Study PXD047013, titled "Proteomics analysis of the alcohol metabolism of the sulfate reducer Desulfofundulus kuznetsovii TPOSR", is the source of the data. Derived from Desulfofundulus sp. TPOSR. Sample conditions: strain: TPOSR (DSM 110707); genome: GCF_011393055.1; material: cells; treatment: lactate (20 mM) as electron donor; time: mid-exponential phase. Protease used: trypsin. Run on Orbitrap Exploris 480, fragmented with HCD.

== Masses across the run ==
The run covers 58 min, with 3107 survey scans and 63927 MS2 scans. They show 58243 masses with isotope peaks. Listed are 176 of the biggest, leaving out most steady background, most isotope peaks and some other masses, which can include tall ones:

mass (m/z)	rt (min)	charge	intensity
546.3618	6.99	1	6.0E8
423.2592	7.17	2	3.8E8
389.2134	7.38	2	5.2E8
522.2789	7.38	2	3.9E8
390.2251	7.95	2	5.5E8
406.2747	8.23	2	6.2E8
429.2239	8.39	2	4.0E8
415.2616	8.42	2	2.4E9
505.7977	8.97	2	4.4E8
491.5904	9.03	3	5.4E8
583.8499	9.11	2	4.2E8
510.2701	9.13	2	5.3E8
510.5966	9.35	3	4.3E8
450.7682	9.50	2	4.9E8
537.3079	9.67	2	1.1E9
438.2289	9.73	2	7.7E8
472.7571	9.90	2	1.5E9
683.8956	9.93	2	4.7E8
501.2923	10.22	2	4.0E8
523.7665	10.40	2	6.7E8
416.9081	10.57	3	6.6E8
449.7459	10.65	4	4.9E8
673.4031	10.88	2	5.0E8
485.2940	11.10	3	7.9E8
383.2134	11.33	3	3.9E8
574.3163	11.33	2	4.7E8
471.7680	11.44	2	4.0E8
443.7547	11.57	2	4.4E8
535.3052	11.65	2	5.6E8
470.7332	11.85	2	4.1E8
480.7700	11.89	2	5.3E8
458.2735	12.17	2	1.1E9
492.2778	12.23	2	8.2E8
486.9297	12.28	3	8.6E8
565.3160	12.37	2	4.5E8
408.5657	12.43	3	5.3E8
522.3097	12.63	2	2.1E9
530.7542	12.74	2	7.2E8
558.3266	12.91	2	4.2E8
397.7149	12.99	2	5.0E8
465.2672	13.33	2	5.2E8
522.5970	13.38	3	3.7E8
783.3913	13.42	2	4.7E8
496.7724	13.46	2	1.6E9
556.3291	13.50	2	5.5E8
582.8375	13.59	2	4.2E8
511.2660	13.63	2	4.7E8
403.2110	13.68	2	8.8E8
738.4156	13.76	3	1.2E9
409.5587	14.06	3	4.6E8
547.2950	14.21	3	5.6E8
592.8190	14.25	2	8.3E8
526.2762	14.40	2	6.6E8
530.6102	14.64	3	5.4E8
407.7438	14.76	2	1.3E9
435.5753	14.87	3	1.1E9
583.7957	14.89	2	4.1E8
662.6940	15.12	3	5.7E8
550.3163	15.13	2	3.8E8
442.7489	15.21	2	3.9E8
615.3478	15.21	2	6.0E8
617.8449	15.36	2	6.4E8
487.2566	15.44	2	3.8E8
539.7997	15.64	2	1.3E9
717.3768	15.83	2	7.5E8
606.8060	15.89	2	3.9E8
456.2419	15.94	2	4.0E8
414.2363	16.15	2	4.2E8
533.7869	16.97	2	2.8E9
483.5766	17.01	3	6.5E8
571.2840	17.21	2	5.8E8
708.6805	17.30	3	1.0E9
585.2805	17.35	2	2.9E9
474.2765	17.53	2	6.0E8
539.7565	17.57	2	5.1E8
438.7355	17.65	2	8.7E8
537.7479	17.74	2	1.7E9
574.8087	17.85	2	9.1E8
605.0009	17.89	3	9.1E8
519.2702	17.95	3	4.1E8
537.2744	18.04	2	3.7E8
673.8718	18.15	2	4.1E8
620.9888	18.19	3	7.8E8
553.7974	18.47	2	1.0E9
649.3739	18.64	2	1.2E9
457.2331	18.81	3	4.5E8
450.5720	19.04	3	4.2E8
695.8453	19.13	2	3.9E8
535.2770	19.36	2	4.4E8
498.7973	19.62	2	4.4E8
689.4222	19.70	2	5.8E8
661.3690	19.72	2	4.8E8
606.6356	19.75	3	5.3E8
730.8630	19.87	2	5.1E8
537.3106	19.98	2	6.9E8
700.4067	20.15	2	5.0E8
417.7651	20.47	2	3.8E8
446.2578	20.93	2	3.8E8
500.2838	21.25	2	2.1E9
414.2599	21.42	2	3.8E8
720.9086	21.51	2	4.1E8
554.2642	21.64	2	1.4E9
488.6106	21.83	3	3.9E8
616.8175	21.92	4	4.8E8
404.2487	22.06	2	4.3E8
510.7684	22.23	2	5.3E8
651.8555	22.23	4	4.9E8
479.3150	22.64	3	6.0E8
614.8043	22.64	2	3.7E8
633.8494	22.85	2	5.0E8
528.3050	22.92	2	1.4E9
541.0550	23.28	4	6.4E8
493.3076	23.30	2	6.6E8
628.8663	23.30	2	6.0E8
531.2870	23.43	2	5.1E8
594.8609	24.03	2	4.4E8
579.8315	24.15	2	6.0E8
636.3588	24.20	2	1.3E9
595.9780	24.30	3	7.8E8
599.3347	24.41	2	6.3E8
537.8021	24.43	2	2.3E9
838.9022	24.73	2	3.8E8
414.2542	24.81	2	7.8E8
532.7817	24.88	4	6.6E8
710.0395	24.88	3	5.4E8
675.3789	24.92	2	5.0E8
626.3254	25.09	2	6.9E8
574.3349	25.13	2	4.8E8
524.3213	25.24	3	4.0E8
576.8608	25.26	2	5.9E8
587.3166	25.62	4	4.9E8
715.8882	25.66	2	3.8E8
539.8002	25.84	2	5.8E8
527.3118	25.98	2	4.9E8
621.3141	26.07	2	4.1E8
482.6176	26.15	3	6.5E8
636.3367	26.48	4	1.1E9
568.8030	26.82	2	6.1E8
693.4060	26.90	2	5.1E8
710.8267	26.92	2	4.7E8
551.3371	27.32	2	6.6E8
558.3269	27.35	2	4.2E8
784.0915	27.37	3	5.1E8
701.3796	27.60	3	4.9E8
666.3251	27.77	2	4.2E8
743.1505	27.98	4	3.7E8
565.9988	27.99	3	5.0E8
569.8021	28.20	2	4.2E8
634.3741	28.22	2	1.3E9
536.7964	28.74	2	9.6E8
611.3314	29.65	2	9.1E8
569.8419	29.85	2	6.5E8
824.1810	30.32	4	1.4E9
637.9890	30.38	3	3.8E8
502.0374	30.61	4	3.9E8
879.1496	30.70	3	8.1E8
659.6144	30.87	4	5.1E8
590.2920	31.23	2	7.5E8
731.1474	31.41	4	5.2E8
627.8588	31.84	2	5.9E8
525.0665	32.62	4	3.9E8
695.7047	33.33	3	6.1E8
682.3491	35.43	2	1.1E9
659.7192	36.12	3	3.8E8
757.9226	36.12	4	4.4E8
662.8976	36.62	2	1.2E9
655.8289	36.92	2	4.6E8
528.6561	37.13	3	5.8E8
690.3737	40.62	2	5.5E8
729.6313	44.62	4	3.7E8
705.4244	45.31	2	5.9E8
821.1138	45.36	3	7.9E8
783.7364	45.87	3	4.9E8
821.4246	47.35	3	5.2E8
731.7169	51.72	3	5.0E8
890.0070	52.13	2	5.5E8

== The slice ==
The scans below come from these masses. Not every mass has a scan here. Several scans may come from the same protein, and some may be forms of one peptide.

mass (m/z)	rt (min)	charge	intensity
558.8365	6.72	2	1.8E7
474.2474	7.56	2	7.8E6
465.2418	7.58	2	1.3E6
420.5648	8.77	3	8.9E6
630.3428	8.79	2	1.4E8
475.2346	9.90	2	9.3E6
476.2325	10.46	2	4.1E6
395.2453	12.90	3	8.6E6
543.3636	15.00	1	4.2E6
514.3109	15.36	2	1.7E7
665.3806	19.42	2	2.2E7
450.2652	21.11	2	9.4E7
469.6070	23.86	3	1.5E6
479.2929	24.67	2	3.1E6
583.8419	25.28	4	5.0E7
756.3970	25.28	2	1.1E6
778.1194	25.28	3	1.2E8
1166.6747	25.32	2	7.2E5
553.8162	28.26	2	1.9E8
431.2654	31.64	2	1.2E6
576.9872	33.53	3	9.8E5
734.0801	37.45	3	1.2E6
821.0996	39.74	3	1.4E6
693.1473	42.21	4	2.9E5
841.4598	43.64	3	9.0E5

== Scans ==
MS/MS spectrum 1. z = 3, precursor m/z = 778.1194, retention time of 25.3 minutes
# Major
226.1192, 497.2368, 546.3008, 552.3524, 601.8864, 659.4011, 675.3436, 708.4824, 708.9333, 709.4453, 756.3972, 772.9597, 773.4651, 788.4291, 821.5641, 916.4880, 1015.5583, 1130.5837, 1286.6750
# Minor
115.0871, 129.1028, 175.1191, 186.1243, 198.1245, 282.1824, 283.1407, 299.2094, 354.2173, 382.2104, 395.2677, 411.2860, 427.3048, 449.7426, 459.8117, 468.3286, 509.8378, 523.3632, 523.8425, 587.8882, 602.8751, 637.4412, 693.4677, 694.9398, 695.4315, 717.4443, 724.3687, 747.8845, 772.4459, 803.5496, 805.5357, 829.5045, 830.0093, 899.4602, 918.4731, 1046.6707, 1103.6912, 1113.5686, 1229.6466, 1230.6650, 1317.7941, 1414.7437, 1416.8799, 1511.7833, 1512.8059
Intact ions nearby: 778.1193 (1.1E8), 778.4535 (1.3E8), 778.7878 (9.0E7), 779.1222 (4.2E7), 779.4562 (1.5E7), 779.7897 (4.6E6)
ID: IGKKPIALPQGVDVQIEGNTVR
Reliability: very strong
Protein: Large ribosomal subunit protein uL6 (rplF, A0A1M6G997, Desulfofundulus thermosubterraneus)
Peaks accounted for: 916.4880: y(8), 821.5641: b(8), 675.3436: y(6), 788.4291: y(7), 1130.5837: y(10), 756.3972: y(14) 2+, 659.4011: b(13) 2+, 546.3008: y(5), 1286.6750: y(12), 1015.5583: y(9), 552.3524: b(11) 2+, 497.2368: int PQGVD, 226.1192: int PQ, 708.4824: b(7), 708.9333: b(14) 2+, 773.4651: b(15) 2+ 13C, 772.9597: b(15) 2+, 601.8864: b(12) 2+, 523.8425: b(10) 2+, 747.8845: y(14)-NH3 2+, 899.4602: y(8)-NH3, 382.2104: int PQGV, 449.7426: y(8)-H2O 2+, 283.1407: int PQG, 459.8117: b(9) 2+, 830.0093: b(16) 2+ 13C, 1511.7833: y(14), 282.1824: b(3)-NH3, 395.2677: int PIAL, 175.1191: y(1), 1229.6466: y(11), 411.2860: b(8) 2+, 1317.7941: b(13), 1103.6912: b(11), 427.3048: b(4), 637.4412: b(6), 1046.6707: b(10), 829.5045: b(16) 2+, 803.5496: b(8)-H2O, 186.1243: int GK, 198.1245: int PQ-CO, 299.2094: b(3), 1414.7437: y(13), 772.4459: parent-NH3 3+

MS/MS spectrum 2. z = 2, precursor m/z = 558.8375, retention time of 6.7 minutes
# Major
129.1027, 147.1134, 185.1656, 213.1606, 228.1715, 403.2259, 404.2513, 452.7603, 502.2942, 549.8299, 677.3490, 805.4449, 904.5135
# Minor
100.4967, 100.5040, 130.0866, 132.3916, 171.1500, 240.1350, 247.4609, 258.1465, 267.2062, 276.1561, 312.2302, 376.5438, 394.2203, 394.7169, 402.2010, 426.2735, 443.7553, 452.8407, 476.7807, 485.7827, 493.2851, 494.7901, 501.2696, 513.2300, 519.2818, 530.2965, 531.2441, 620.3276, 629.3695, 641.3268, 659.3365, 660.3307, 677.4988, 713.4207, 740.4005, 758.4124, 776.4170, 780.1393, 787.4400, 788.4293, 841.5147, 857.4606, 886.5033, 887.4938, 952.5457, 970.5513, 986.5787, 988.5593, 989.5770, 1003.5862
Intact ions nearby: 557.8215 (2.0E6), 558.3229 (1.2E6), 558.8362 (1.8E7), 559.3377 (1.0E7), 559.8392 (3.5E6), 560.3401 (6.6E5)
ID: IVVKGTDKEK
Reliability: very strong
Protein: Large ribosomal subunit protein uL6 (rplF, A0A1M6G997, Desulfofundulus thermosubterraneus)
Peaks accounted for: 904.5135: y(8), 677.3490: y(6), 213.1606: b(2), 185.1656: a(2), 129.1027: y(1)-H2O, 805.4449: y(7), 452.7603: y(8) 2+, 502.2942: y(9) 2+, 549.8299: parent-H2O 2+, 228.1715: int VK, 403.2259: y(7) 2+, 147.1134: y(1), 404.2513: y(3), 713.4207: b(7), 970.5513: b(9), 659.3365: y(6)-H2O, 787.4400: y(7)-H2O, 1003.5862: y(9), 276.1561: y(2), 258.1465: y(2)-H2O, 886.5033: y(8)-H2O, 952.5457: b(9)-H2O, 130.0866: y(1)-NH3, 402.2010: int KGTD, 443.7553: y(8)-H2O 2+, 312.2302: b(3), 620.3276: y(5), 485.7827: b(9) 2+, 841.5147: b(8), 501.2696: y(4)-H2O, 394.7169: y(7)-NH3 2+, 476.7807: b(9)-H2O 2+, 519.2818: y(4), 394.2203: y(7)-H2O 2+, 887.4938: y(8)-NH3, 493.2851: y(9)-H2O 2+

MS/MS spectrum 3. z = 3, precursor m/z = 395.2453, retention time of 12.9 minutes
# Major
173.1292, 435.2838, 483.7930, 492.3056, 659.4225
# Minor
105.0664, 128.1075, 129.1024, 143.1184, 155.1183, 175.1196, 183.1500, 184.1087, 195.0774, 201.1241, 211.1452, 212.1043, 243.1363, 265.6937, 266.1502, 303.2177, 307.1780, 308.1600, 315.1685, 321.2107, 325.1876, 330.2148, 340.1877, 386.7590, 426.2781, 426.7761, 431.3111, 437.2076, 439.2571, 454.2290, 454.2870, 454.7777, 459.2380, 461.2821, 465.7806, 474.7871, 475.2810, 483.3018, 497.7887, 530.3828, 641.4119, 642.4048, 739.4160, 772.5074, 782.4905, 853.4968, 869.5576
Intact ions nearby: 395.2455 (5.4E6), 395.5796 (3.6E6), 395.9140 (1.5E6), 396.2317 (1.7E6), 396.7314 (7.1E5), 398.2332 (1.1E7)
ID: SINPLEVKKR
Reliability: very strong
Protein: NADPH-dependent 2,4-dienoyl-CoA reductase, sulfur reductase (SAMN02745219_03268, A0A1M6LXL7, Desulfofundulus thermosubterraneus)
Peaks accounted for: 173.1292: a(2), 435.2838: y(7) 2+, 492.3056: y(8) 2+, 659.4225: y(5), 483.7930: y(8)-NH3 2+, 772.5074: y(6), 201.1241: b(2), 530.3828: y(4), 175.1196: y(1), 183.1500: int PL-CO, 386.7590: y(6) 2+, 431.3111: y(3), 325.1876: int INP, 211.1452: int PL, 483.3018: y(8)-H2O 2+, 212.1043: int NP, 303.2177: y(2), 869.5576: y(7), 184.1087: int NP-CO, 340.1877: int PLE, 641.4119: y(5)-H2O, 426.7761: y(7)-H2O 2+ 13C, 265.6937: y(4) 2+, 426.2781: y(7)-H2O 2+, 321.2107: y(5)-H2O 2+, 330.2148: y(5) 2+, 454.2290: int NPLE, 315.1685: b(3), 439.2571: int PLEV, 243.1363: int LE

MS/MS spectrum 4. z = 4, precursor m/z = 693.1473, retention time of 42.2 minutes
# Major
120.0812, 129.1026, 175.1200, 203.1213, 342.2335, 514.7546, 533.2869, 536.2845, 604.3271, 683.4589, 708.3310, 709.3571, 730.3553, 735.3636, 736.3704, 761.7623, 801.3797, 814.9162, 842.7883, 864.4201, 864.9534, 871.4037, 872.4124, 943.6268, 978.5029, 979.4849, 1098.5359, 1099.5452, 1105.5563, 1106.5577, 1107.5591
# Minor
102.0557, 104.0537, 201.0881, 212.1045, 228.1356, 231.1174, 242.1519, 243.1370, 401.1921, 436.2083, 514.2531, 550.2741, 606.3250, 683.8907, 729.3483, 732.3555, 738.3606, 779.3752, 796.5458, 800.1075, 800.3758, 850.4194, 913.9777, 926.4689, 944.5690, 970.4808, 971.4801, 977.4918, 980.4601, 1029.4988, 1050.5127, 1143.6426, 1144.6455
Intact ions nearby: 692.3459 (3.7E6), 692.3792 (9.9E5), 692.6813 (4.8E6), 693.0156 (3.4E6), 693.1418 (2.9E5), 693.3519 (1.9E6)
ID: TPAEFNEVRLPYPNVVFIPLGKLR
Reliability: strong
Protein: NADPH-dependent 2,4-dienoyl-CoA reductase, sulfur reductase (SAMN02745219_03268, A0A1M6LXL7, Desulfofundulus thermosubterraneus)
Peaks accounted for: 683.4589: y(6), 120.0812: F immonium, 814.9162: b(14) 2+, 342.2335: y(6) 2+, 709.3571: b(12) 2+, 943.6268: y(8), 175.1200: y(1), 978.5029: b(17)-H2O 2+, 514.2531: b(9)-NH3 2+, 913.9777: b(16) 2+, 102.0557: E immonium, 242.1519: a(3), 796.5458: y(7)
Likely co-fragmented peptide: AGNKGWDAAVGAIEMANLMR (3+, m/z 692.35): 533.2869: y(4), 604.3271: y(5), 735.3636: y(6), 800.3758: b(8), 970.4808: b(10), 977.4918: y(8), 1098.5359: b(12), 1105.5563: y(10)

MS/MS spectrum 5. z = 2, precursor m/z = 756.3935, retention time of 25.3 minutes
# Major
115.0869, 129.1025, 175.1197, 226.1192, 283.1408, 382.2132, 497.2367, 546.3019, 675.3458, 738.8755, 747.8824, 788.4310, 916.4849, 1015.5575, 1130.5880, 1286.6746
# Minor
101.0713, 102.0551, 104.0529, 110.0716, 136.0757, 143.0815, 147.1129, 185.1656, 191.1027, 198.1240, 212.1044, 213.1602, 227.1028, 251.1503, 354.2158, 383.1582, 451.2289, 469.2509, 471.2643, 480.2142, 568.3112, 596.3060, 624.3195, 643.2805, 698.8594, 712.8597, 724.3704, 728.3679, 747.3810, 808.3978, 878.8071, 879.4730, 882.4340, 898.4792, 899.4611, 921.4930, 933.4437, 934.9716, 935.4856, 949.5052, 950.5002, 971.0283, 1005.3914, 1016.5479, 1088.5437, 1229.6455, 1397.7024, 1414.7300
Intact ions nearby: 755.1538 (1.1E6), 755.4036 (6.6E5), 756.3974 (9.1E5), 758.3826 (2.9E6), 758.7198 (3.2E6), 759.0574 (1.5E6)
Compared with scan 1, the neutral mass is about 820.56 Da lighter. The two peak together, so the shorter may have broken off the longer in the ion source. Shared peaks include scan 1's y(6), y(7), y(8), y(9), y(10), y(11), y(12) and y(13). Shifted by that mass: scan 1's b(13) to 497.2367 (b(5) here).
ID: PQGVDVQIEGNTVR
Reliability: very strong
Protein: Large ribosomal subunit protein uL6 (rplF, A0A1M6G997, Desulfofundulus thermosubterraneus)
Peaks accounted for: 1286.6746: y(12), 1130.5880: y(10), 226.1192: b(2), 916.4849: y(8), 1015.5575: y(9), 675.3458: y(6), 788.4310: y(7), 546.3019: y(5), 497.2367: b(5), 283.1408: b(3), 747.8824: parent-NH3 2+, 175.1197: y(1), 382.2132: b(4), 354.2158: a(4), 198.1240: a(2), 899.4611: y(8)-NH3, 1229.6455: y(11), 698.8594: y(13)-H2O 2+, 471.2643: y(4)-H2O, 1414.7300: y(13), 101.0713: Q immonium, 1397.7024: y(13)-NH3, 596.3060: b(6), 724.3704: b(7), 480.2142: b(5)-NH3, 568.3112: a(6), 898.4792: y(8)-H2O, 102.0551: E immonium

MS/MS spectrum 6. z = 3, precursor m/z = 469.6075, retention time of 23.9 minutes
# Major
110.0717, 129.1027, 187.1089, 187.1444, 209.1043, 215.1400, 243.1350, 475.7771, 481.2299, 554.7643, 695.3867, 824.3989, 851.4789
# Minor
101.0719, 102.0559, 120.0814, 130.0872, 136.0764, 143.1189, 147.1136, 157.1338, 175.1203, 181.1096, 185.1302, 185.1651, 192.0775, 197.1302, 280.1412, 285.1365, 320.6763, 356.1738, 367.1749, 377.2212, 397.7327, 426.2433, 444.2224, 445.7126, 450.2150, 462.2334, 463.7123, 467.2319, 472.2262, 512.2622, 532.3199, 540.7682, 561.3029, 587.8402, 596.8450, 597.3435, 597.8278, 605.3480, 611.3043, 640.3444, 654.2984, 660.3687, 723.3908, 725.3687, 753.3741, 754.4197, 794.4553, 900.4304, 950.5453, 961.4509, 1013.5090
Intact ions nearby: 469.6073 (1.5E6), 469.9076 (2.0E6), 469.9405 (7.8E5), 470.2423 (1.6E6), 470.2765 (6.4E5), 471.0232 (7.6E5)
ID: TLELVGVGYRATK
Reliability: very strong
Protein: Large ribosomal subunit protein uL6 (rplF, A0A1M6G997, Desulfofundulus thermosubterraneus)
Peaks accounted for: 187.1444: a(2), 851.4789: y(8), 215.1400: b(2), 695.3867: y(6), 475.7771: y(9) 2+, 129.1027: y(1)-H2O, 950.5453: y(9), 426.2433: y(8) 2+, 597.3435: y(11) 2+ 13C, 596.8450: y(11) 2+, 587.8402: y(11)-H2O 2+, 136.0764: Y immonium, 197.1302: b(2)-H2O, 102.0559: E immonium, 532.3199: y(10) 2+, 147.1136: y(1), 794.4553: y(7), 397.7327: y(7) 2+, 130.0872: y(1)-NH3

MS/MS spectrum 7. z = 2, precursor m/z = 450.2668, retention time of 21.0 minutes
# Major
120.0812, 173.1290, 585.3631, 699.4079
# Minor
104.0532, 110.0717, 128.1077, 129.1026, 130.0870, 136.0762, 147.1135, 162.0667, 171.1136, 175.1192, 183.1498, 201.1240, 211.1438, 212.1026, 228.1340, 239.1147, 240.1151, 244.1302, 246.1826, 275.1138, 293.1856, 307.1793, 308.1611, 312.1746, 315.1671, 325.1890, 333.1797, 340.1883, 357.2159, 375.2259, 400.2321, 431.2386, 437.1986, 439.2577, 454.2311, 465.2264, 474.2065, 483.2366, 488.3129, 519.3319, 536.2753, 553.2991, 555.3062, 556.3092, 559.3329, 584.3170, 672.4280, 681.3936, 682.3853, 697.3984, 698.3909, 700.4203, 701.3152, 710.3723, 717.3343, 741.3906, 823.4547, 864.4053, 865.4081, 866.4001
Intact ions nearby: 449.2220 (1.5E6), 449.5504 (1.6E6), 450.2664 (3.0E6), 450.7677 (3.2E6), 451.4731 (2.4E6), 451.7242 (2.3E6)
Compared with scan 3, this peptide measures about 284.20 Da lighter. Shared peaks include that scan's b(2) and b(3). Moved by the same mass: scan 3's y(3) to 147.1135 (y(1) here), y(4) to 246.1826 (y(2) here), y(5) to 375.2259 (y(3) here), y(6) to 488.3129 (y(4) here), y(7) to 585.3631 (y(5) here).
ID: SINPLEVK
Reliability: very strong
Protein: NADPH-dependent 2,4-dienoyl-CoA reductase, sulfur reductase (SAMN02745219_03268, A0A1M6LXL7, Desulfofundulus thermosubterraneus)
Peaks accounted for: 173.1290: a(2), 699.4079: y(6), 585.3631: y(5), 201.1240: b(2), 454.2311: int NPLE, 129.1026: y(1)-H2O, 340.1883: int PLE, 246.1826: y(2), 375.2259: y(3), 325.1890: int INP, 682.3853: y(6)-NH3, 147.1135: y(1), 439.2577: int PLEV, 357.2159: y(3)-H2O, 183.1498: int PL-CO, 488.3129: y(4), 211.1438: int PL, 293.1856: y(5) 2+, 681.3936: y(6)-H2O, 212.1026: int NP, 315.1671: b(3), 130.0870: y(1)-NH3, 228.1340: int IN

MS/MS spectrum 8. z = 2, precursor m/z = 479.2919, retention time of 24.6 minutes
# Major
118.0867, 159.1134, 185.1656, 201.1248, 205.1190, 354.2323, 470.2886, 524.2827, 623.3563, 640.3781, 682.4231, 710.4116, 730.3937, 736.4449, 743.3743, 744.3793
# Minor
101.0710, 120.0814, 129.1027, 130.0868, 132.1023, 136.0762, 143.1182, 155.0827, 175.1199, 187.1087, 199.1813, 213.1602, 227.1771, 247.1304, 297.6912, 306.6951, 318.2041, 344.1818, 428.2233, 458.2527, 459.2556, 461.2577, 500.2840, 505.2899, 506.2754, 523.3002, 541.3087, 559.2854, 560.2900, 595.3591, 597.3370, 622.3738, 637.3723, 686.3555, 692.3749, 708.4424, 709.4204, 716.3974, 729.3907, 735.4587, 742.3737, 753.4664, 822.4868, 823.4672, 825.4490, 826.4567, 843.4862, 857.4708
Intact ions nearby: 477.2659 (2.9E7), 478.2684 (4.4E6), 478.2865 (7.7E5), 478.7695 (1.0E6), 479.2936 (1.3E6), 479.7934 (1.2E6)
ID: QGNKLVLSV
Reliability: very strong
Protein: Large ribosomal subunit protein uL6 (rplF, A0A1M6G997, Desulfofundulus thermosubterraneus)
Peaks accounted for: 205.1190: y(2), 623.3563: b(6)-NH3, 118.0867: y(1), 470.2886: parent-H2O 2+, 524.2827: b(5)-NH3, 640.3781: b(6), 736.4449: b(7)-NH3, 622.3738: b(6)-H2O, 735.4587: b(7)-H2O, 101.0710: a(1), 187.1087: y(2)-H2O, 753.4664: b(7), 823.4672: b(8)-NH3, 523.3002: b(5)-H2O, 318.2041: y(3), 541.3087: b(5), 428.2233: b(4), 822.4868: b(8)-H2O

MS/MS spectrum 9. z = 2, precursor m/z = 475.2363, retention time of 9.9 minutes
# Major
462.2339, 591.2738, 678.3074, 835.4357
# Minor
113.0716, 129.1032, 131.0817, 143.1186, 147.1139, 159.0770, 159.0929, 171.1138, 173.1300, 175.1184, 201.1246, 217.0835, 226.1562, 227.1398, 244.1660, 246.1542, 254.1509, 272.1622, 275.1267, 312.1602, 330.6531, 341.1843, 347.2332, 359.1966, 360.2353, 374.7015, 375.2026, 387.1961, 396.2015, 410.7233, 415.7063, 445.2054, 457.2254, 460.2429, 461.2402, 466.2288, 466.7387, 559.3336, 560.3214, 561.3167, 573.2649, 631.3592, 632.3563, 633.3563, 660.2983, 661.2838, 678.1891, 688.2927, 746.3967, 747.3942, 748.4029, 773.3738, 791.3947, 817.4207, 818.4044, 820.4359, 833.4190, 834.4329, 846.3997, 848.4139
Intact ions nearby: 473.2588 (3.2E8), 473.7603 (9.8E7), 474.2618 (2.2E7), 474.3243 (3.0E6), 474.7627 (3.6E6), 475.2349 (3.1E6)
ID: TGLSESEAR
Reliability: very strong
Protein: NADPH-dependent 2,4-dienoyl-CoA reductase, sulfur reductase (SAMN02745219_03268, A0A1M6LXL7, Desulfofundulus thermosubterraneus)
Peaks accounted for: 678.3074: y(6), 591.2738: y(5), 462.2339: y(4), 159.0770: b(2), 848.4139: y(8), 791.3947: y(7), 246.1542: y(2), 244.1660: a(3), 131.0817: a(2), 201.1246: int LS, 272.1622: b(3), 143.1186: int GL-CO, 173.1300: int LS-CO, 175.1184: y(1), 466.2288: parent-H2O 2+, 660.2983: y(6)-H2O, 359.1966: b(4), 396.2015: y(7) 2+, 415.7063: y(8)-H2O 2+, 573.2649: y(5)-H2O, 254.1509: b(3)-H2O, 375.2026: y(3), 387.1961: y(7)-H2O 2+, 341.1843: b(4)-H2O, 330.6531: y(6)-H2O 2+, 661.2838: y(6)-NH3, 217.0835: int SE, 773.3738: y(7)-H2O, 171.1138: int GL, 445.2054: y(4)-NH3

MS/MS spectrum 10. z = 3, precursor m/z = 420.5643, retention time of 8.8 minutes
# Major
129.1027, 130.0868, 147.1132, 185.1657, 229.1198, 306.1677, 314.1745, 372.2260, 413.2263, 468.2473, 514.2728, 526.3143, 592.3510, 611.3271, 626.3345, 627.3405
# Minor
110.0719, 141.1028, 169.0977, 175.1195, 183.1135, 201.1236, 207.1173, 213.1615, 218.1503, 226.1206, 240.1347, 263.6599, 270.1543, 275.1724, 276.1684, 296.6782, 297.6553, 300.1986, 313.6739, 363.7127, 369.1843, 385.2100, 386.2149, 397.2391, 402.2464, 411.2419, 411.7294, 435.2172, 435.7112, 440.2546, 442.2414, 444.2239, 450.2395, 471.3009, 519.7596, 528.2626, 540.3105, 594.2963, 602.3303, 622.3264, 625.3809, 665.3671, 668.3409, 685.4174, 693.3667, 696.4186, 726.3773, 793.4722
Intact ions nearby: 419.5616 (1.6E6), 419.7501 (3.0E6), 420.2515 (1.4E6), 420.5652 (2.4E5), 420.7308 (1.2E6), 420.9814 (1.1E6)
ID: GVREPEPYKGK
Reliability: strong
Protein: Large ribosomal subunit protein uL6 (rplF, A0A1M6G997, Desulfofundulus thermosubterraneus)
Peaks accounted for: 129.1027: a(2), 147.1132: y(1), 592.3510: y(5), 130.0868: y(1)-NH3, 270.1543: b(5) 2+, 442.2414: b(4), 668.3409: b(6), 296.6782: y(5) 2+
Likely co-fragmented peptide: RKNTGDNTPAVIHTR (4+, m/z 420.73): 175.1195: y(1), 276.1684: y(2), 413.2263: y(3), 526.3143: y(4), 625.3809: y(5), 696.4186: y(6), 793.4722: y(7)

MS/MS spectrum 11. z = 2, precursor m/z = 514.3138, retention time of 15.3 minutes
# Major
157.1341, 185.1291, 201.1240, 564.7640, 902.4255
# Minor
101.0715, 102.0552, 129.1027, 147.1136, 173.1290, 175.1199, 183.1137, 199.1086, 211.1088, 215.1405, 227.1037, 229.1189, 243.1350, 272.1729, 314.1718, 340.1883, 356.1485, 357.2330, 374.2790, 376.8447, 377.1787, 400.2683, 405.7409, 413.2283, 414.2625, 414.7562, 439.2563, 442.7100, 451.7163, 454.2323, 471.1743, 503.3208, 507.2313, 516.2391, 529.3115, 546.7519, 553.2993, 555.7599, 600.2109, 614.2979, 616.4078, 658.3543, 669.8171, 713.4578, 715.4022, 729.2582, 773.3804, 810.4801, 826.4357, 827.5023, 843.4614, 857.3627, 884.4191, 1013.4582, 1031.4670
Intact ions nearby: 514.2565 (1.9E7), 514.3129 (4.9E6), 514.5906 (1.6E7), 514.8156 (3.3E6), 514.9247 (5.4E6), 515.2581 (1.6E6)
Against scan 7, this peptide measures about 128.09 Da heavier. Shared peaks include scan 7's b(2) and y(1). Shifted by that mass, divided by the ion's charge: scan 7's y(2) to 374.2790 (y(3) here), y(3) to 503.3208 (y(4) here), y(4) to 616.4078 (y(5) here), y(5) to 713.4578 (y(6) here), y(5) 2+ to 357.2330 (y(6) 2+ here).
ID: SINPLEVKK
Reliability: very strong
Protein: NADPH-dependent 2,4-dienoyl-CoA reductase, sulfur reductase (SAMN02745219_03268, A0A1M6LXL7, Desulfofundulus thermosubterraneus)
Peaks accounted for: 201.1240: b(2), 173.1290: a(2), 713.4578: y(6), 827.5023: y(7), 183.1137: b(2)-H2O, 102.0552: E immonium, 129.1027: y(1)-H2O, 357.2330: y(6) 2+, 147.1136: y(1), 405.7409: y(7)-NH3 2+, 810.4801: y(7)-NH3, 503.3208: y(4), 616.4078: y(5), 374.2790: y(3)
Likely co-fragmented peptide: AIEVPEEDEEKPR (3+, m/z 514.26): 175.1199: y(1), 185.1291: b(2), 272.1729: y(2), 314.1718: b(3), 400.2683: y(3), 529.3115: y(4), 658.3543: y(5), 773.3804: y(6), 902.4255: y(7), 1031.4670: y(8)

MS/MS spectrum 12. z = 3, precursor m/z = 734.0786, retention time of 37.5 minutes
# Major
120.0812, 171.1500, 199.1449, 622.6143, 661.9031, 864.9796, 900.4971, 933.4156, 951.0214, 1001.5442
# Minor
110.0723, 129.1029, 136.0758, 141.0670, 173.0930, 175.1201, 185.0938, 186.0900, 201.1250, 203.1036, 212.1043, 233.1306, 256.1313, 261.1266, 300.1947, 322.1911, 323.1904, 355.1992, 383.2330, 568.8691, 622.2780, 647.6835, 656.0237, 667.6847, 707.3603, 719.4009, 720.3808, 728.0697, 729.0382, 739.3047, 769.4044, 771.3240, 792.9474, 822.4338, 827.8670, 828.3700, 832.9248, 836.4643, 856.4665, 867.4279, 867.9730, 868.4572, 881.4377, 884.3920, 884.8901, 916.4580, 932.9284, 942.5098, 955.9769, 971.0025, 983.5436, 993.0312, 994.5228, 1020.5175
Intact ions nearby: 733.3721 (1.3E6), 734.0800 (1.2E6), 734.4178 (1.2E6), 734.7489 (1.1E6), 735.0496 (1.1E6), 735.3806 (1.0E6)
ID: VVTTAGSFDADLVVVAAGVRPR
Reliability: strong
Protein: NADPH-dependent 2,4-dienoyl-CoA reductase, sulfur reductase (SAMN02745219_03268, A0A1M6LXL7, Desulfofundulus thermosubterraneus)
Peaks accounted for: 864.9796: y(17) 2+, 1001.5442: y(20) 2+, 900.4971: y(18) 2+, 120.0812: F immonium, 171.1500: a(2), 951.0214: y(19) 2+, 199.1449: b(2), 661.9031: y(13) 2+, 792.9474: y(15) 2+, 836.4643: y(16) 2+, 568.8691: y(11) 2+, 175.1201: y(1), 185.0938: int TT-H2O, 201.1250: int VT, 993.0312: y(20)-NH3 2+, 203.1036: int TT, 728.0697: parent-H2O 3+, 383.2330: b(4)-H2O, 300.1947: b(3), 856.4665: y(17)-NH3 2+, 173.0930: int TA, 942.5098: y(19)-NH3 2+

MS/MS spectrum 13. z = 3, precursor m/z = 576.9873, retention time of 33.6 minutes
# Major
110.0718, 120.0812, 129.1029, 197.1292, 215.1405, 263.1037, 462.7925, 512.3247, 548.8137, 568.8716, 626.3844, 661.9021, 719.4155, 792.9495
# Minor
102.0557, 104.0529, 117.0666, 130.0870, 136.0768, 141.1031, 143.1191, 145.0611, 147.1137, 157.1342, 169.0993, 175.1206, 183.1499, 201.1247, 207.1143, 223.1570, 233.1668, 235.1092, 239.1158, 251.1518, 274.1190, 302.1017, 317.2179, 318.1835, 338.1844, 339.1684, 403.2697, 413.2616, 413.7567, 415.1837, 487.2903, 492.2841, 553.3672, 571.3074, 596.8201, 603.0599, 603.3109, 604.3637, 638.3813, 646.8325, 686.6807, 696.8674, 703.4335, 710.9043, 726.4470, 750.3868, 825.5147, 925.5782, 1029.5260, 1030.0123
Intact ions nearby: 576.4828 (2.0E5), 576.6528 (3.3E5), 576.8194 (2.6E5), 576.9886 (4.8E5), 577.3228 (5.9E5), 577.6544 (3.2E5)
Relative to scan 12, this peptide measures about 471.27 Da lighter. The peaks in common include that scan's y(1), y(11) 2+, y(13) 2+ and y(15) 2+.
ID: GSFDADLVVVAAGVRPR
Reliability: very strong
Protein: NADPH-dependent 2,4-dienoyl-CoA reductase, sulfur reductase (SAMN02745219_03268, A0A1M6LXL7, Desulfofundulus thermosubterraneus)
Peaks accounted for: 719.4155: y(14) 2+, 120.0812: F immonium, 661.9021: y(13) 2+, 626.3844: y(12) 2+, 512.3247: y(10) 2+, 792.9495: y(15) 2+, 462.7925: y(9) 2+, 568.8716: y(11) 2+, 263.1037: int FD, 413.2616: y(8) 2+, 571.3074: parent-NH3 3+, 145.0611: b(2), 235.1092: int SF, 415.1837: int DADL, 117.0666: a(2), 274.1190: b(3)-H2O, 726.4470: y(7), 710.9043: y(14)-NH3 2+, 825.5147: y(8), 638.3813: y(6)-NH3, 175.1206: y(1), 207.1143: int SF-CO, 302.1017: int DAD

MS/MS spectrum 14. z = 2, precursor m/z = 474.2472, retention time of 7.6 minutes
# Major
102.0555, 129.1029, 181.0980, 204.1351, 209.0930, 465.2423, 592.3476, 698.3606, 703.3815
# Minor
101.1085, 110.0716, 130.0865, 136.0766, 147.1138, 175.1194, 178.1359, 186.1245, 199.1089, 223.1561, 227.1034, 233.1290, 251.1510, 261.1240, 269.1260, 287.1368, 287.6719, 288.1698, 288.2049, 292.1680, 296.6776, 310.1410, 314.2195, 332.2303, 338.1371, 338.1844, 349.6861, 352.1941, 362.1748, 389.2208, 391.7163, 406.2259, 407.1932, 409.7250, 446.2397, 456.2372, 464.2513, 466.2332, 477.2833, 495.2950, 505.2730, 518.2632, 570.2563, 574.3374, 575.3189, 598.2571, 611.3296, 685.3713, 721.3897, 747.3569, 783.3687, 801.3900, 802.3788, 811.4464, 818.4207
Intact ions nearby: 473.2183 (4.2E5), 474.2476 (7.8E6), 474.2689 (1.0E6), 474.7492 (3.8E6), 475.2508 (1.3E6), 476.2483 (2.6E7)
Compared with scan 10, this peptide measures about 312.19 Da lighter. The peaks in common include that scan's y(1), y(5) and y(5) 2+.
ID: EPEPYKGK
Reliability: very strong
Protein: Large ribosomal subunit protein uL6 (rplF, A0A1M6G997, Desulfofundulus thermosubterraneus)
Peaks accounted for: 465.2423: parent-H2O 2+, 592.3476: y(5), 102.0555: a(1), 209.0930: b(2)-H2O, 129.1029: y(1)-H2O, 204.1351: y(2), 703.3815: y(6)-H2O, 332.2303: y(3), 352.1941: y(6)-H2O 2+, 227.1034: b(2), 338.1371: b(3)-H2O, 296.6776: y(5) 2+, 495.2950: y(4), 233.1290: int PY-CO, 389.2208: int PYK, 721.3897: y(6), 292.1680: int YK, 409.7250: y(7) 2+, 199.1089: a(2), 261.1240: int PY, 147.1138: y(1), 136.0766: Y immonium, 783.3687: b(7)-H2O, 446.2397: int PYKG, 314.2195: y(3)-H2O, 186.1245: y(2)-H2O, 575.3189: y(5)-NH3, 130.0865: y(1)-NH3, 598.2571: b(5)-H2O, 477.2833: y(4)-H2O, 518.2632: int EPYK, 101.1085: K immonium

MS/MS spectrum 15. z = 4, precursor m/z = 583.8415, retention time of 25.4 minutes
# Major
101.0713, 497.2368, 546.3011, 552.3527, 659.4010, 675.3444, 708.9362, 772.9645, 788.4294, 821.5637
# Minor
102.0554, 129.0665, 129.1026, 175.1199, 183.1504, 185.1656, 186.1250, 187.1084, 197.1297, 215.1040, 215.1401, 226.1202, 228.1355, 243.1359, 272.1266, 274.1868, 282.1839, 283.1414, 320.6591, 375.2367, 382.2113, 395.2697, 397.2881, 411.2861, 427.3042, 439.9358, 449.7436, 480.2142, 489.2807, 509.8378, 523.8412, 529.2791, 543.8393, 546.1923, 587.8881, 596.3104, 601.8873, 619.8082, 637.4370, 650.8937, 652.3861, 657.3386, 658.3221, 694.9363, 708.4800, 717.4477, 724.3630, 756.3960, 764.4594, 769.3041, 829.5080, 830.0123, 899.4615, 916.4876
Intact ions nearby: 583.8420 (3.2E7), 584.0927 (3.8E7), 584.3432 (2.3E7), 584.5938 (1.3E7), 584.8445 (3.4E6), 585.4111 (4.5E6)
The same neutral mass as scan 1, in a different charge state and at about the same time. The peaks in common include that scan's b(15) 2+, b(16) 2+, y(1), y(5), y(6), y(7), y(8) and y(14) 2+.
ID: IGKKPIALPQGVDVQIEGNTVR
Reliability: very strong
Protein: Large ribosomal subunit protein uL6 (rplF, A0A1M6G997, Desulfofundulus thermosubterraneus)
Peaks accounted for: 675.3444: y(6), 659.4010: b(13) 2+, 546.3011: y(5), 788.4294: y(7), 772.9645: b(15) 2+, 821.5637: b(8), 708.9362: b(14) 2+, 497.2368: int PQGVD, 101.0713: Q immonium, 552.3527: b(11) 2+, 601.8873: b(12) 2+, 523.8412: b(10) 2+, 708.4800: b(7), 916.4876: y(8), 899.4615: y(8)-NH3, 102.0554: E immonium, 226.1202: int PQ, 175.1199: y(1), 657.3386: y(6)-H2O, 489.2807: y(4), 449.7436: y(8)-H2O 2+, 658.3221: y(6)-NH3, 187.1084: int VD-CO, 283.1414: int PQG, 274.1868: y(2), 375.2367: y(3), 228.1355: int VQ, 215.1040: int VD, 411.2861: b(8) 2+, 427.3042: b(4), 529.2791: y(5)-NH3, 382.2113: int PQGV, 637.4370: b(6), 596.3104: int PQGVDV, 395.2697: int PIAL, 282.1839: b(3)-NH3, 272.1266: int GVD, 830.0123: b(16) 2+ 13C, 650.8937: b(13)-NH3 2+, 756.3960: y(14) 2+, 543.8393: b(11)-NH3 2+, 243.1359: int IE, 215.1401: int IE-CO, 186.1250: int GK, 829.5080: b(16) 2+, 439.9358: b(13) 3+

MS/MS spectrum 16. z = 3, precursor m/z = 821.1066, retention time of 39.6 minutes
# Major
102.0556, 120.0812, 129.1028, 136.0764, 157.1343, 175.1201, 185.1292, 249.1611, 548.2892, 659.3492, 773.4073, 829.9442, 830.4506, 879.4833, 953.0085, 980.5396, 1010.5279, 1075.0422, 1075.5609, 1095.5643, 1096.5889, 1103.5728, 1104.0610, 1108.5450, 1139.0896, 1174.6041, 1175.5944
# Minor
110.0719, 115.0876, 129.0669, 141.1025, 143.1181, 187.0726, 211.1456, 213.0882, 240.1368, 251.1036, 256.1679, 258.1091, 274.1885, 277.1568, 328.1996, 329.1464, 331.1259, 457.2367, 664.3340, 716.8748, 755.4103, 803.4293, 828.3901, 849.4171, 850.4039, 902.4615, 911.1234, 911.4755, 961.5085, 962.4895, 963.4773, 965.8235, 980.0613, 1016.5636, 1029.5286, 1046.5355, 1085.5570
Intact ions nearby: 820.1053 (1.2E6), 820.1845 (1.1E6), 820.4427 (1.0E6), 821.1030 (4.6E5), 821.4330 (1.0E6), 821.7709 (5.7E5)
ID: LAAGEDFVLLDVRTPAEFNEVR
Reliability: strong
Protein: NADPH-dependent 2,4-dienoyl-CoA reductase, sulfur reductase (SAMN02745219_03268, A0A1M6LXL7, Desulfofundulus thermosubterraneus)
Peaks accounted for: 1139.0896: y(20) 2+, 659.3492: y(11) 2+, 185.1292: b(2), 1103.5728: y(19) 2+, 830.4506: y(14) 2+ 13C, 157.1343: a(2), 120.0812: F immonium, 1010.5279: y(17) 2+, 829.9442: y(14) 2+, 879.4833: y(15) 2+, 953.0085: y(16) 2+, 1174.6041: y(21) 2+, 773.4073: y(13) 2+, 102.0556: E immonium, 175.1201: y(1), 1075.0422: y(18) 2+, 716.8748: y(12) 2+, 256.1679: b(3), 1085.5570: b(20)-H2O 2+, 258.1091: int AGE, 329.1464: int AAGE, 187.0726: int GE, 274.1885: y(2), 664.3340: y(5), 129.0669: int AG

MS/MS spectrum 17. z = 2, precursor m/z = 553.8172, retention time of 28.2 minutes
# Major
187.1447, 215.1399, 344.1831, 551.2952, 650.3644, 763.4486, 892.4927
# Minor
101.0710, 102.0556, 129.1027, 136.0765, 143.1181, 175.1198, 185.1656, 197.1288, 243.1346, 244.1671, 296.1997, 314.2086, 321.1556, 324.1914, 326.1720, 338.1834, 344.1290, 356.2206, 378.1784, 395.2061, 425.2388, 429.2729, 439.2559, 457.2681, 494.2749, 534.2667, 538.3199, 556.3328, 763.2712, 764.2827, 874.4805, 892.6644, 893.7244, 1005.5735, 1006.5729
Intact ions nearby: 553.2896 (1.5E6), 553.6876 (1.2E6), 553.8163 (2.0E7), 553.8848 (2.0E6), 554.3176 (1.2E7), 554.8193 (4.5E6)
Against scan 6, this peptide measures about 300.18 Da lighter. Shared peaks include scan 6's b(2). Shifted by that mass: scan 6's y(6) to 395.2061 (y(3) here), y(7) to 494.2749 (y(4) here), y(8) to 551.2952 (y(5) here), y(9) to 650.3644 (y(6) here).
ID: TLELVGVGYR
Reliability: very strong
Protein: Large ribosomal subunit protein uL6 (rplF, A0A1M6G997, Desulfofundulus thermosubterraneus)
Peaks accounted for: 187.1447: a(2), 892.4927: y(8), 551.2952: y(5), 215.1399: b(2), 650.3644: y(6), 763.4486: y(7), 344.1831: b(3), 395.2061: y(3), 243.1346: int LE, 457.2681: b(4), 494.2749: y(4), 874.4805: y(8)-H2O, 175.1198: y(1), 378.1784: y(3)-NH3, 326.1720: b(3)-H2O, 102.0556: E immonium, 197.1288: b(2)-H2O, 356.2206: int LEL, 534.2667: y(5)-NH3, 429.2729: a(4), 439.2559: b(4)-H2O, 538.3199: b(5)-H2O, 338.1834: y(2), 321.1556: y(2)-NH3, 556.3328: b(5), 136.0765: Y immonium, 1006.5729: y(9) 13C, 1005.5735: y(9)

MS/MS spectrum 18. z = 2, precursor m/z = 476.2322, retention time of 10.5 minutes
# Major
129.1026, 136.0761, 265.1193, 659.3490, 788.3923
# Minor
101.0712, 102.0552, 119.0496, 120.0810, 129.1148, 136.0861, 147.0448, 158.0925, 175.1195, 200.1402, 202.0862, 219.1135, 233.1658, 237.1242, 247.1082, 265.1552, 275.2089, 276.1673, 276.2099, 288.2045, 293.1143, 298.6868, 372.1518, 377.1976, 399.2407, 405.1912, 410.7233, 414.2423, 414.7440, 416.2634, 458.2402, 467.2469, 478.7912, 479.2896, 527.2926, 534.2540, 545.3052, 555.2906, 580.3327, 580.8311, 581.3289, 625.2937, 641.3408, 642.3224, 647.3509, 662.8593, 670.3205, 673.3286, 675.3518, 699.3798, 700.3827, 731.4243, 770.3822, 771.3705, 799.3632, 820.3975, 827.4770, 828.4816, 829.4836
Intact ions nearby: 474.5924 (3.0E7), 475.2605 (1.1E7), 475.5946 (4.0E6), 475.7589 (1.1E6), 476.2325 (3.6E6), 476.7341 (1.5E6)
ID: YENEQIR
Reliability: very strong
Protein: Large ribosomal subunit protein uL6 (rplF, A0A1M6G997, Desulfofundulus thermosubterraneus)
Peaks accounted for: 136.0761: Y immonium, 659.3490: y(5), 788.3923: y(6), 265.1193: a(2), 175.1195: y(1), 545.3052: y(4), 293.1143: b(2), 770.3822: y(6)-H2O, 416.2634: y(3), 771.3705: y(6)-NH3, 642.3224: y(5)-NH3, 288.2045: y(2), 101.0712: Q immonium, 102.0552: E immonium, 372.1518: int NEQ, 158.0925: y(1)-NH3, 527.2926: y(4)-H2O, 129.1148: R immonium, 641.3408: y(5)-H2O, 399.2407: y(3)-NH3

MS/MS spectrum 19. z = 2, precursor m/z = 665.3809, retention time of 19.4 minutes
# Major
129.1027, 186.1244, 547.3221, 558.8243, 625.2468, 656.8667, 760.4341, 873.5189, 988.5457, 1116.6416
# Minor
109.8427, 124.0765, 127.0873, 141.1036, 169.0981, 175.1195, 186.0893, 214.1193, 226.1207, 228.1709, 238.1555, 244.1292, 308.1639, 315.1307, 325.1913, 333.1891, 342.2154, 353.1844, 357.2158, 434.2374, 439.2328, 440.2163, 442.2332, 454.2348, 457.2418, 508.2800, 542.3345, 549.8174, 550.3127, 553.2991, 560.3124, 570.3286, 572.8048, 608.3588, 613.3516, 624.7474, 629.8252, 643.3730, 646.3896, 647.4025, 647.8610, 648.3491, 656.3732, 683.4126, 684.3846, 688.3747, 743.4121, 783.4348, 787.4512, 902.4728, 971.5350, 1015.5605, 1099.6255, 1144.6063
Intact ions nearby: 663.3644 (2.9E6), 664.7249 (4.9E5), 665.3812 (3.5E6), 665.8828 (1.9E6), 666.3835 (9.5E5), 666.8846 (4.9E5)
ID: NVKDINVLTGTR
Reliability: very strong
Protein: NADPH-dependent 2,4-dienoyl-CoA reductase, sulfur reductase (SAMN02745219_03268, A0A1M6LXL7, Desulfofundulus thermosubterraneus)
Peaks accounted for: 988.5457: y(9), 558.8243: y(10) 2+, 1116.6416: y(10), 186.1244: a(2), 760.4341: y(7), 873.5189: y(8), 656.8667: parent-NH3 2+, 547.3221: y(5), 214.1193: b(2), 457.2418: b(4), 646.3896: y(6), 608.3588: y(11) 2+, 434.2374: y(4), 570.3286: b(5), 550.3127: y(10)-NH3 2+, 333.1891: y(3), 656.3732: parent-H2O 2+, 440.2163: b(4)-NH3, 175.1195: y(1), 244.1292: int KD, 542.3345: a(5), 228.1709: int VK, 325.1913: b(3)-NH3, 553.2991: b(5)-NH3, 549.8174: y(10)-H2O 2+, 783.4348: b(7), 357.2158: int KDI, 439.2328: b(4)-H2O, 743.4121: y(7)-NH3, 342.2154: b(3), 442.2332: int DINV

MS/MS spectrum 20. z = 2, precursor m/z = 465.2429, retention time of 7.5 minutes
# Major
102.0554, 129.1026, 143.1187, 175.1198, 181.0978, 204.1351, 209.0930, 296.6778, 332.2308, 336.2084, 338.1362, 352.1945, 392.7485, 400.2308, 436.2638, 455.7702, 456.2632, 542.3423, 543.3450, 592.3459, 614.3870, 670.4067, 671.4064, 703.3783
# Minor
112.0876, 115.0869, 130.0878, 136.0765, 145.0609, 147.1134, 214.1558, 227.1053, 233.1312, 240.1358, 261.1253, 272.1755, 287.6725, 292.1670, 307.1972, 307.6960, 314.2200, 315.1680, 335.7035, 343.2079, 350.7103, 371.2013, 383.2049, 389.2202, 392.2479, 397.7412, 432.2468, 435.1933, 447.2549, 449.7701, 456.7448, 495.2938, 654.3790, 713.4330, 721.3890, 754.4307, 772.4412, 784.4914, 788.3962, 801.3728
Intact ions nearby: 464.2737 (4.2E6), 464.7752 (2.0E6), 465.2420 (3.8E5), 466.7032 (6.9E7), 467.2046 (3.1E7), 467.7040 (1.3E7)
Against scan 14, this peptide measures about 18.01 Da lighter. Shared peaks include scan 14's y(1), y(2), y(3), y(4), y(5), y(5) 2+ and y(6). Shifted by that mass: scan 14's b(2) to 209.0930.
ID: (-18.01)-EPEPYKGK
Reliability: moderate
Protein: Large ribosomal subunit protein uL6 (rplF, A0A1M6G997, Desulfofundulus thermosubterraneus), if the peptide is right
Peaks accounted for: 592.3459: y(5), 102.0554: E immonium, 129.1026: y(1)-H2O, 209.0930: b(2), 181.0978: a(2), 703.3783: y(6)-H2O, 204.1351: y(2), 332.2308: y(3), 352.1945: y(6)-H2O 2+, 296.6778: y(5) 2+, 338.1362: b(3), 495.2938: y(4), 147.1134: y(1), 136.0765: Y immonium, 721.3890: y(6), 389.2202: int PYK, 130.0878: y(1)-NH3, 435.1933: b(4), 314.2200: y(3)-H2O

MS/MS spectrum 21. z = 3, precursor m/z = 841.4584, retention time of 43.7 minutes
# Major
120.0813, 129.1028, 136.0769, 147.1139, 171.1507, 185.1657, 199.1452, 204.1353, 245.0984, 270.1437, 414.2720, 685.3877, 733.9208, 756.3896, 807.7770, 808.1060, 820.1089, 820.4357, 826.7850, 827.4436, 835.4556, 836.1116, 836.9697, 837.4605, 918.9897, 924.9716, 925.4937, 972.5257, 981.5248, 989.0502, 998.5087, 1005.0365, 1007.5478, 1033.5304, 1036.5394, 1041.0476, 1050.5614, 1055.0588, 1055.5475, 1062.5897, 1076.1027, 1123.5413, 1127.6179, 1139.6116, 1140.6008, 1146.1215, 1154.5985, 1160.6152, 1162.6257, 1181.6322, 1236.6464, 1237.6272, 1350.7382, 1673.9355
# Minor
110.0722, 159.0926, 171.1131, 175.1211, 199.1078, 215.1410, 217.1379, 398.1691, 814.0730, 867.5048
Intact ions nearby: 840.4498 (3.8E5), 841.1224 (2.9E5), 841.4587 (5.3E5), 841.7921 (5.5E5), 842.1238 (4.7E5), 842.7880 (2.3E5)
ID: TPAEFNEVRLPYPNVVFIPLGK with a sodium ion in place of a proton (+21.982 Da); the site is not settled
Reliability: weak
Protein: NADPH-dependent 2,4-dienoyl-CoA reductase, sulfur reductase (SAMN02745219_03268, A0A1M6LXL7, Desulfofundulus thermosubterraneus), if the peptide is right
Peaks accounted for: 129.1028: y(1)-H2O, 414.2720: y(4), 1055.0588: b(18) 2+, 808.1060: y(21) 3+ 13C, 204.1353: y(2), 924.9716: b(16) 2+, 1062.5897: y(18) 2+, 998.5087: b(17) 2+, 120.0813: F immonium, 1162.6257: y(20) 2+, 136.0769: Y immonium, 835.4556: parent-H2O 3+, 807.7770: y(21) 3+, 147.1139: y(1), 989.0502: y(17) 2+, 270.1437: b(3), 171.1131: a(2), 199.1078: b(2)

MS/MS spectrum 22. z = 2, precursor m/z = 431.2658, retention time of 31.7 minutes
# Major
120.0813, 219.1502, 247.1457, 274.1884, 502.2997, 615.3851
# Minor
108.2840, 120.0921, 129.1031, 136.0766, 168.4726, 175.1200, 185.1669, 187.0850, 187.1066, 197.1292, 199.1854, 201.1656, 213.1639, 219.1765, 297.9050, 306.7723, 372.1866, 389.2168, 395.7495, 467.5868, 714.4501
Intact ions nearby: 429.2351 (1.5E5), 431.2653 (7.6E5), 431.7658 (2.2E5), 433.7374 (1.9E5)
ID: FVLLDVR
Reliability: very strong
Protein: NADPH-dependent 2,4-dienoyl-CoA reductase, sulfur reductase (SAMN02745219_03268, A0A1M6LXL7, Desulfofundulus thermosubterraneus)
Peaks accounted for: 615.3851: y(5), 120.0813: F immonium, 219.1502: a(2), 274.1884: y(2), 502.2997: y(4), 247.1457: b(2), 714.4501: y(6), 389.2168: y(3), 175.1200: y(1), 372.1866: y(3)-NH3

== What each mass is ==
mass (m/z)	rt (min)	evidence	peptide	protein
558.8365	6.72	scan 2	IVVKGTDKEK	rplF
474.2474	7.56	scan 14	EPEPYKGK	rplF
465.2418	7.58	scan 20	(-18.01)-EPEPYKGK (uncertain)	rplF, if the peptide is right
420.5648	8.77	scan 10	GVREPEPYKGK	rplF
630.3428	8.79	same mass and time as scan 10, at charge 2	GVREPEPYKGK	rplF
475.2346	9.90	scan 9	TGLSESEAR	NADPH-dependent 2,4-dienoyl-CoA reductase, sulfur reductase (A0A1M6LXL7)
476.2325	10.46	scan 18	YENEQIR	rplF
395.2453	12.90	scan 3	SINPLEVKKR	NADPH-dependent 2,4-dienoyl-CoA reductase, sulfur reductase (A0A1M6LXL7)
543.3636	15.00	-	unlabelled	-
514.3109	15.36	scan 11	SINPLEVKK	NADPH-dependent 2,4-dienoyl-CoA reductase, sulfur reductase (A0A1M6LXL7)
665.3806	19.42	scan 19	NVKDINVLTGTR	NADPH-dependent 2,4-dienoyl-CoA reductase, sulfur reductase (A0A1M6LXL7)
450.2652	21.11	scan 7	SINPLEVK	NADPH-dependent 2,4-dienoyl-CoA reductase, sulfur reductase (A0A1M6LXL7)
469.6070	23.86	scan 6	TLELVGVGYRATK	rplF
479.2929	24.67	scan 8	QGNKLVLSV	rplF
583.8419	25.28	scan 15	IGKKPIALPQGVDVQIEGNTVR	rplF
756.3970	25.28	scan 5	PQGVDVQIEGNTVR	rplF
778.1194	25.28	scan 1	IGKKPIALPQGVDVQIEGNTVR	rplF
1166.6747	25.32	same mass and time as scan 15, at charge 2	IGKKPIALPQGVDVQIEGNTVR	rplF
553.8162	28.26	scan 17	TLELVGVGYR	rplF
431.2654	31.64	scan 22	FVLLDVR	NADPH-dependent 2,4-dienoyl-CoA reductase, sulfur reductase (A0A1M6LXL7)
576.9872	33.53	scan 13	GSFDADLVVVAAGVRPR	NADPH-dependent 2,4-dienoyl-CoA reductase, sulfur reductase (A0A1M6LXL7)
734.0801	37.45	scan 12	VVTTAGSFDADLVVVAAGVRPR	NADPH-dependent 2,4-dienoyl-CoA reductase, sulfur reductase (A0A1M6LXL7)
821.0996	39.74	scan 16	LAAGEDFVLLDVRTPAEFNEVR	NADPH-dependent 2,4-dienoyl-CoA reductase, sulfur reductase (A0A1M6LXL7)
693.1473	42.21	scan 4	TPAEFNEVRLPYPNVVFIPLGKLR	NADPH-dependent 2,4-dienoyl-CoA reductase, sulfur reductase (A0A1M6LXL7)
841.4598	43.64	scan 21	TPAEFNEVRLPYPNVVFIPLGK + a sodium ion in place of a proton (+21.982 Da) (site open) (only a guess)	NADPH-dependent 2,4-dienoyl-CoA reductase, sulfur reductase (A0A1M6LXL7), if the peptide is right

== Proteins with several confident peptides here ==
- Scans 1, 2, 5, 6, 8, 10, 14, 15, 17 and 18: 9 peptides of Large ribosomal subunit protein uL6 (rplF, A0A1M6G997, Desulfofundulus thermosubterraneus). These scans cover residues 4-25, 87-108, 132-141, 151-161 and 165-171 of its 183 residues. Scan 20 may belong here too.
- Scans 3, 4, 7, 9, 11, 12, 13, 16, 19 and 22: 10 peptides of NADPH-dependent 2,4-dienoyl-CoA reductase, sulfur reductase (SAMN02745219_03268, A0A1M6LXL7, Desulfofundulus thermosubterraneus). These scans cover residues 79-90, 238-259, 352-360 and 465-511 of its 569 residues. Scan 21 may belong here too.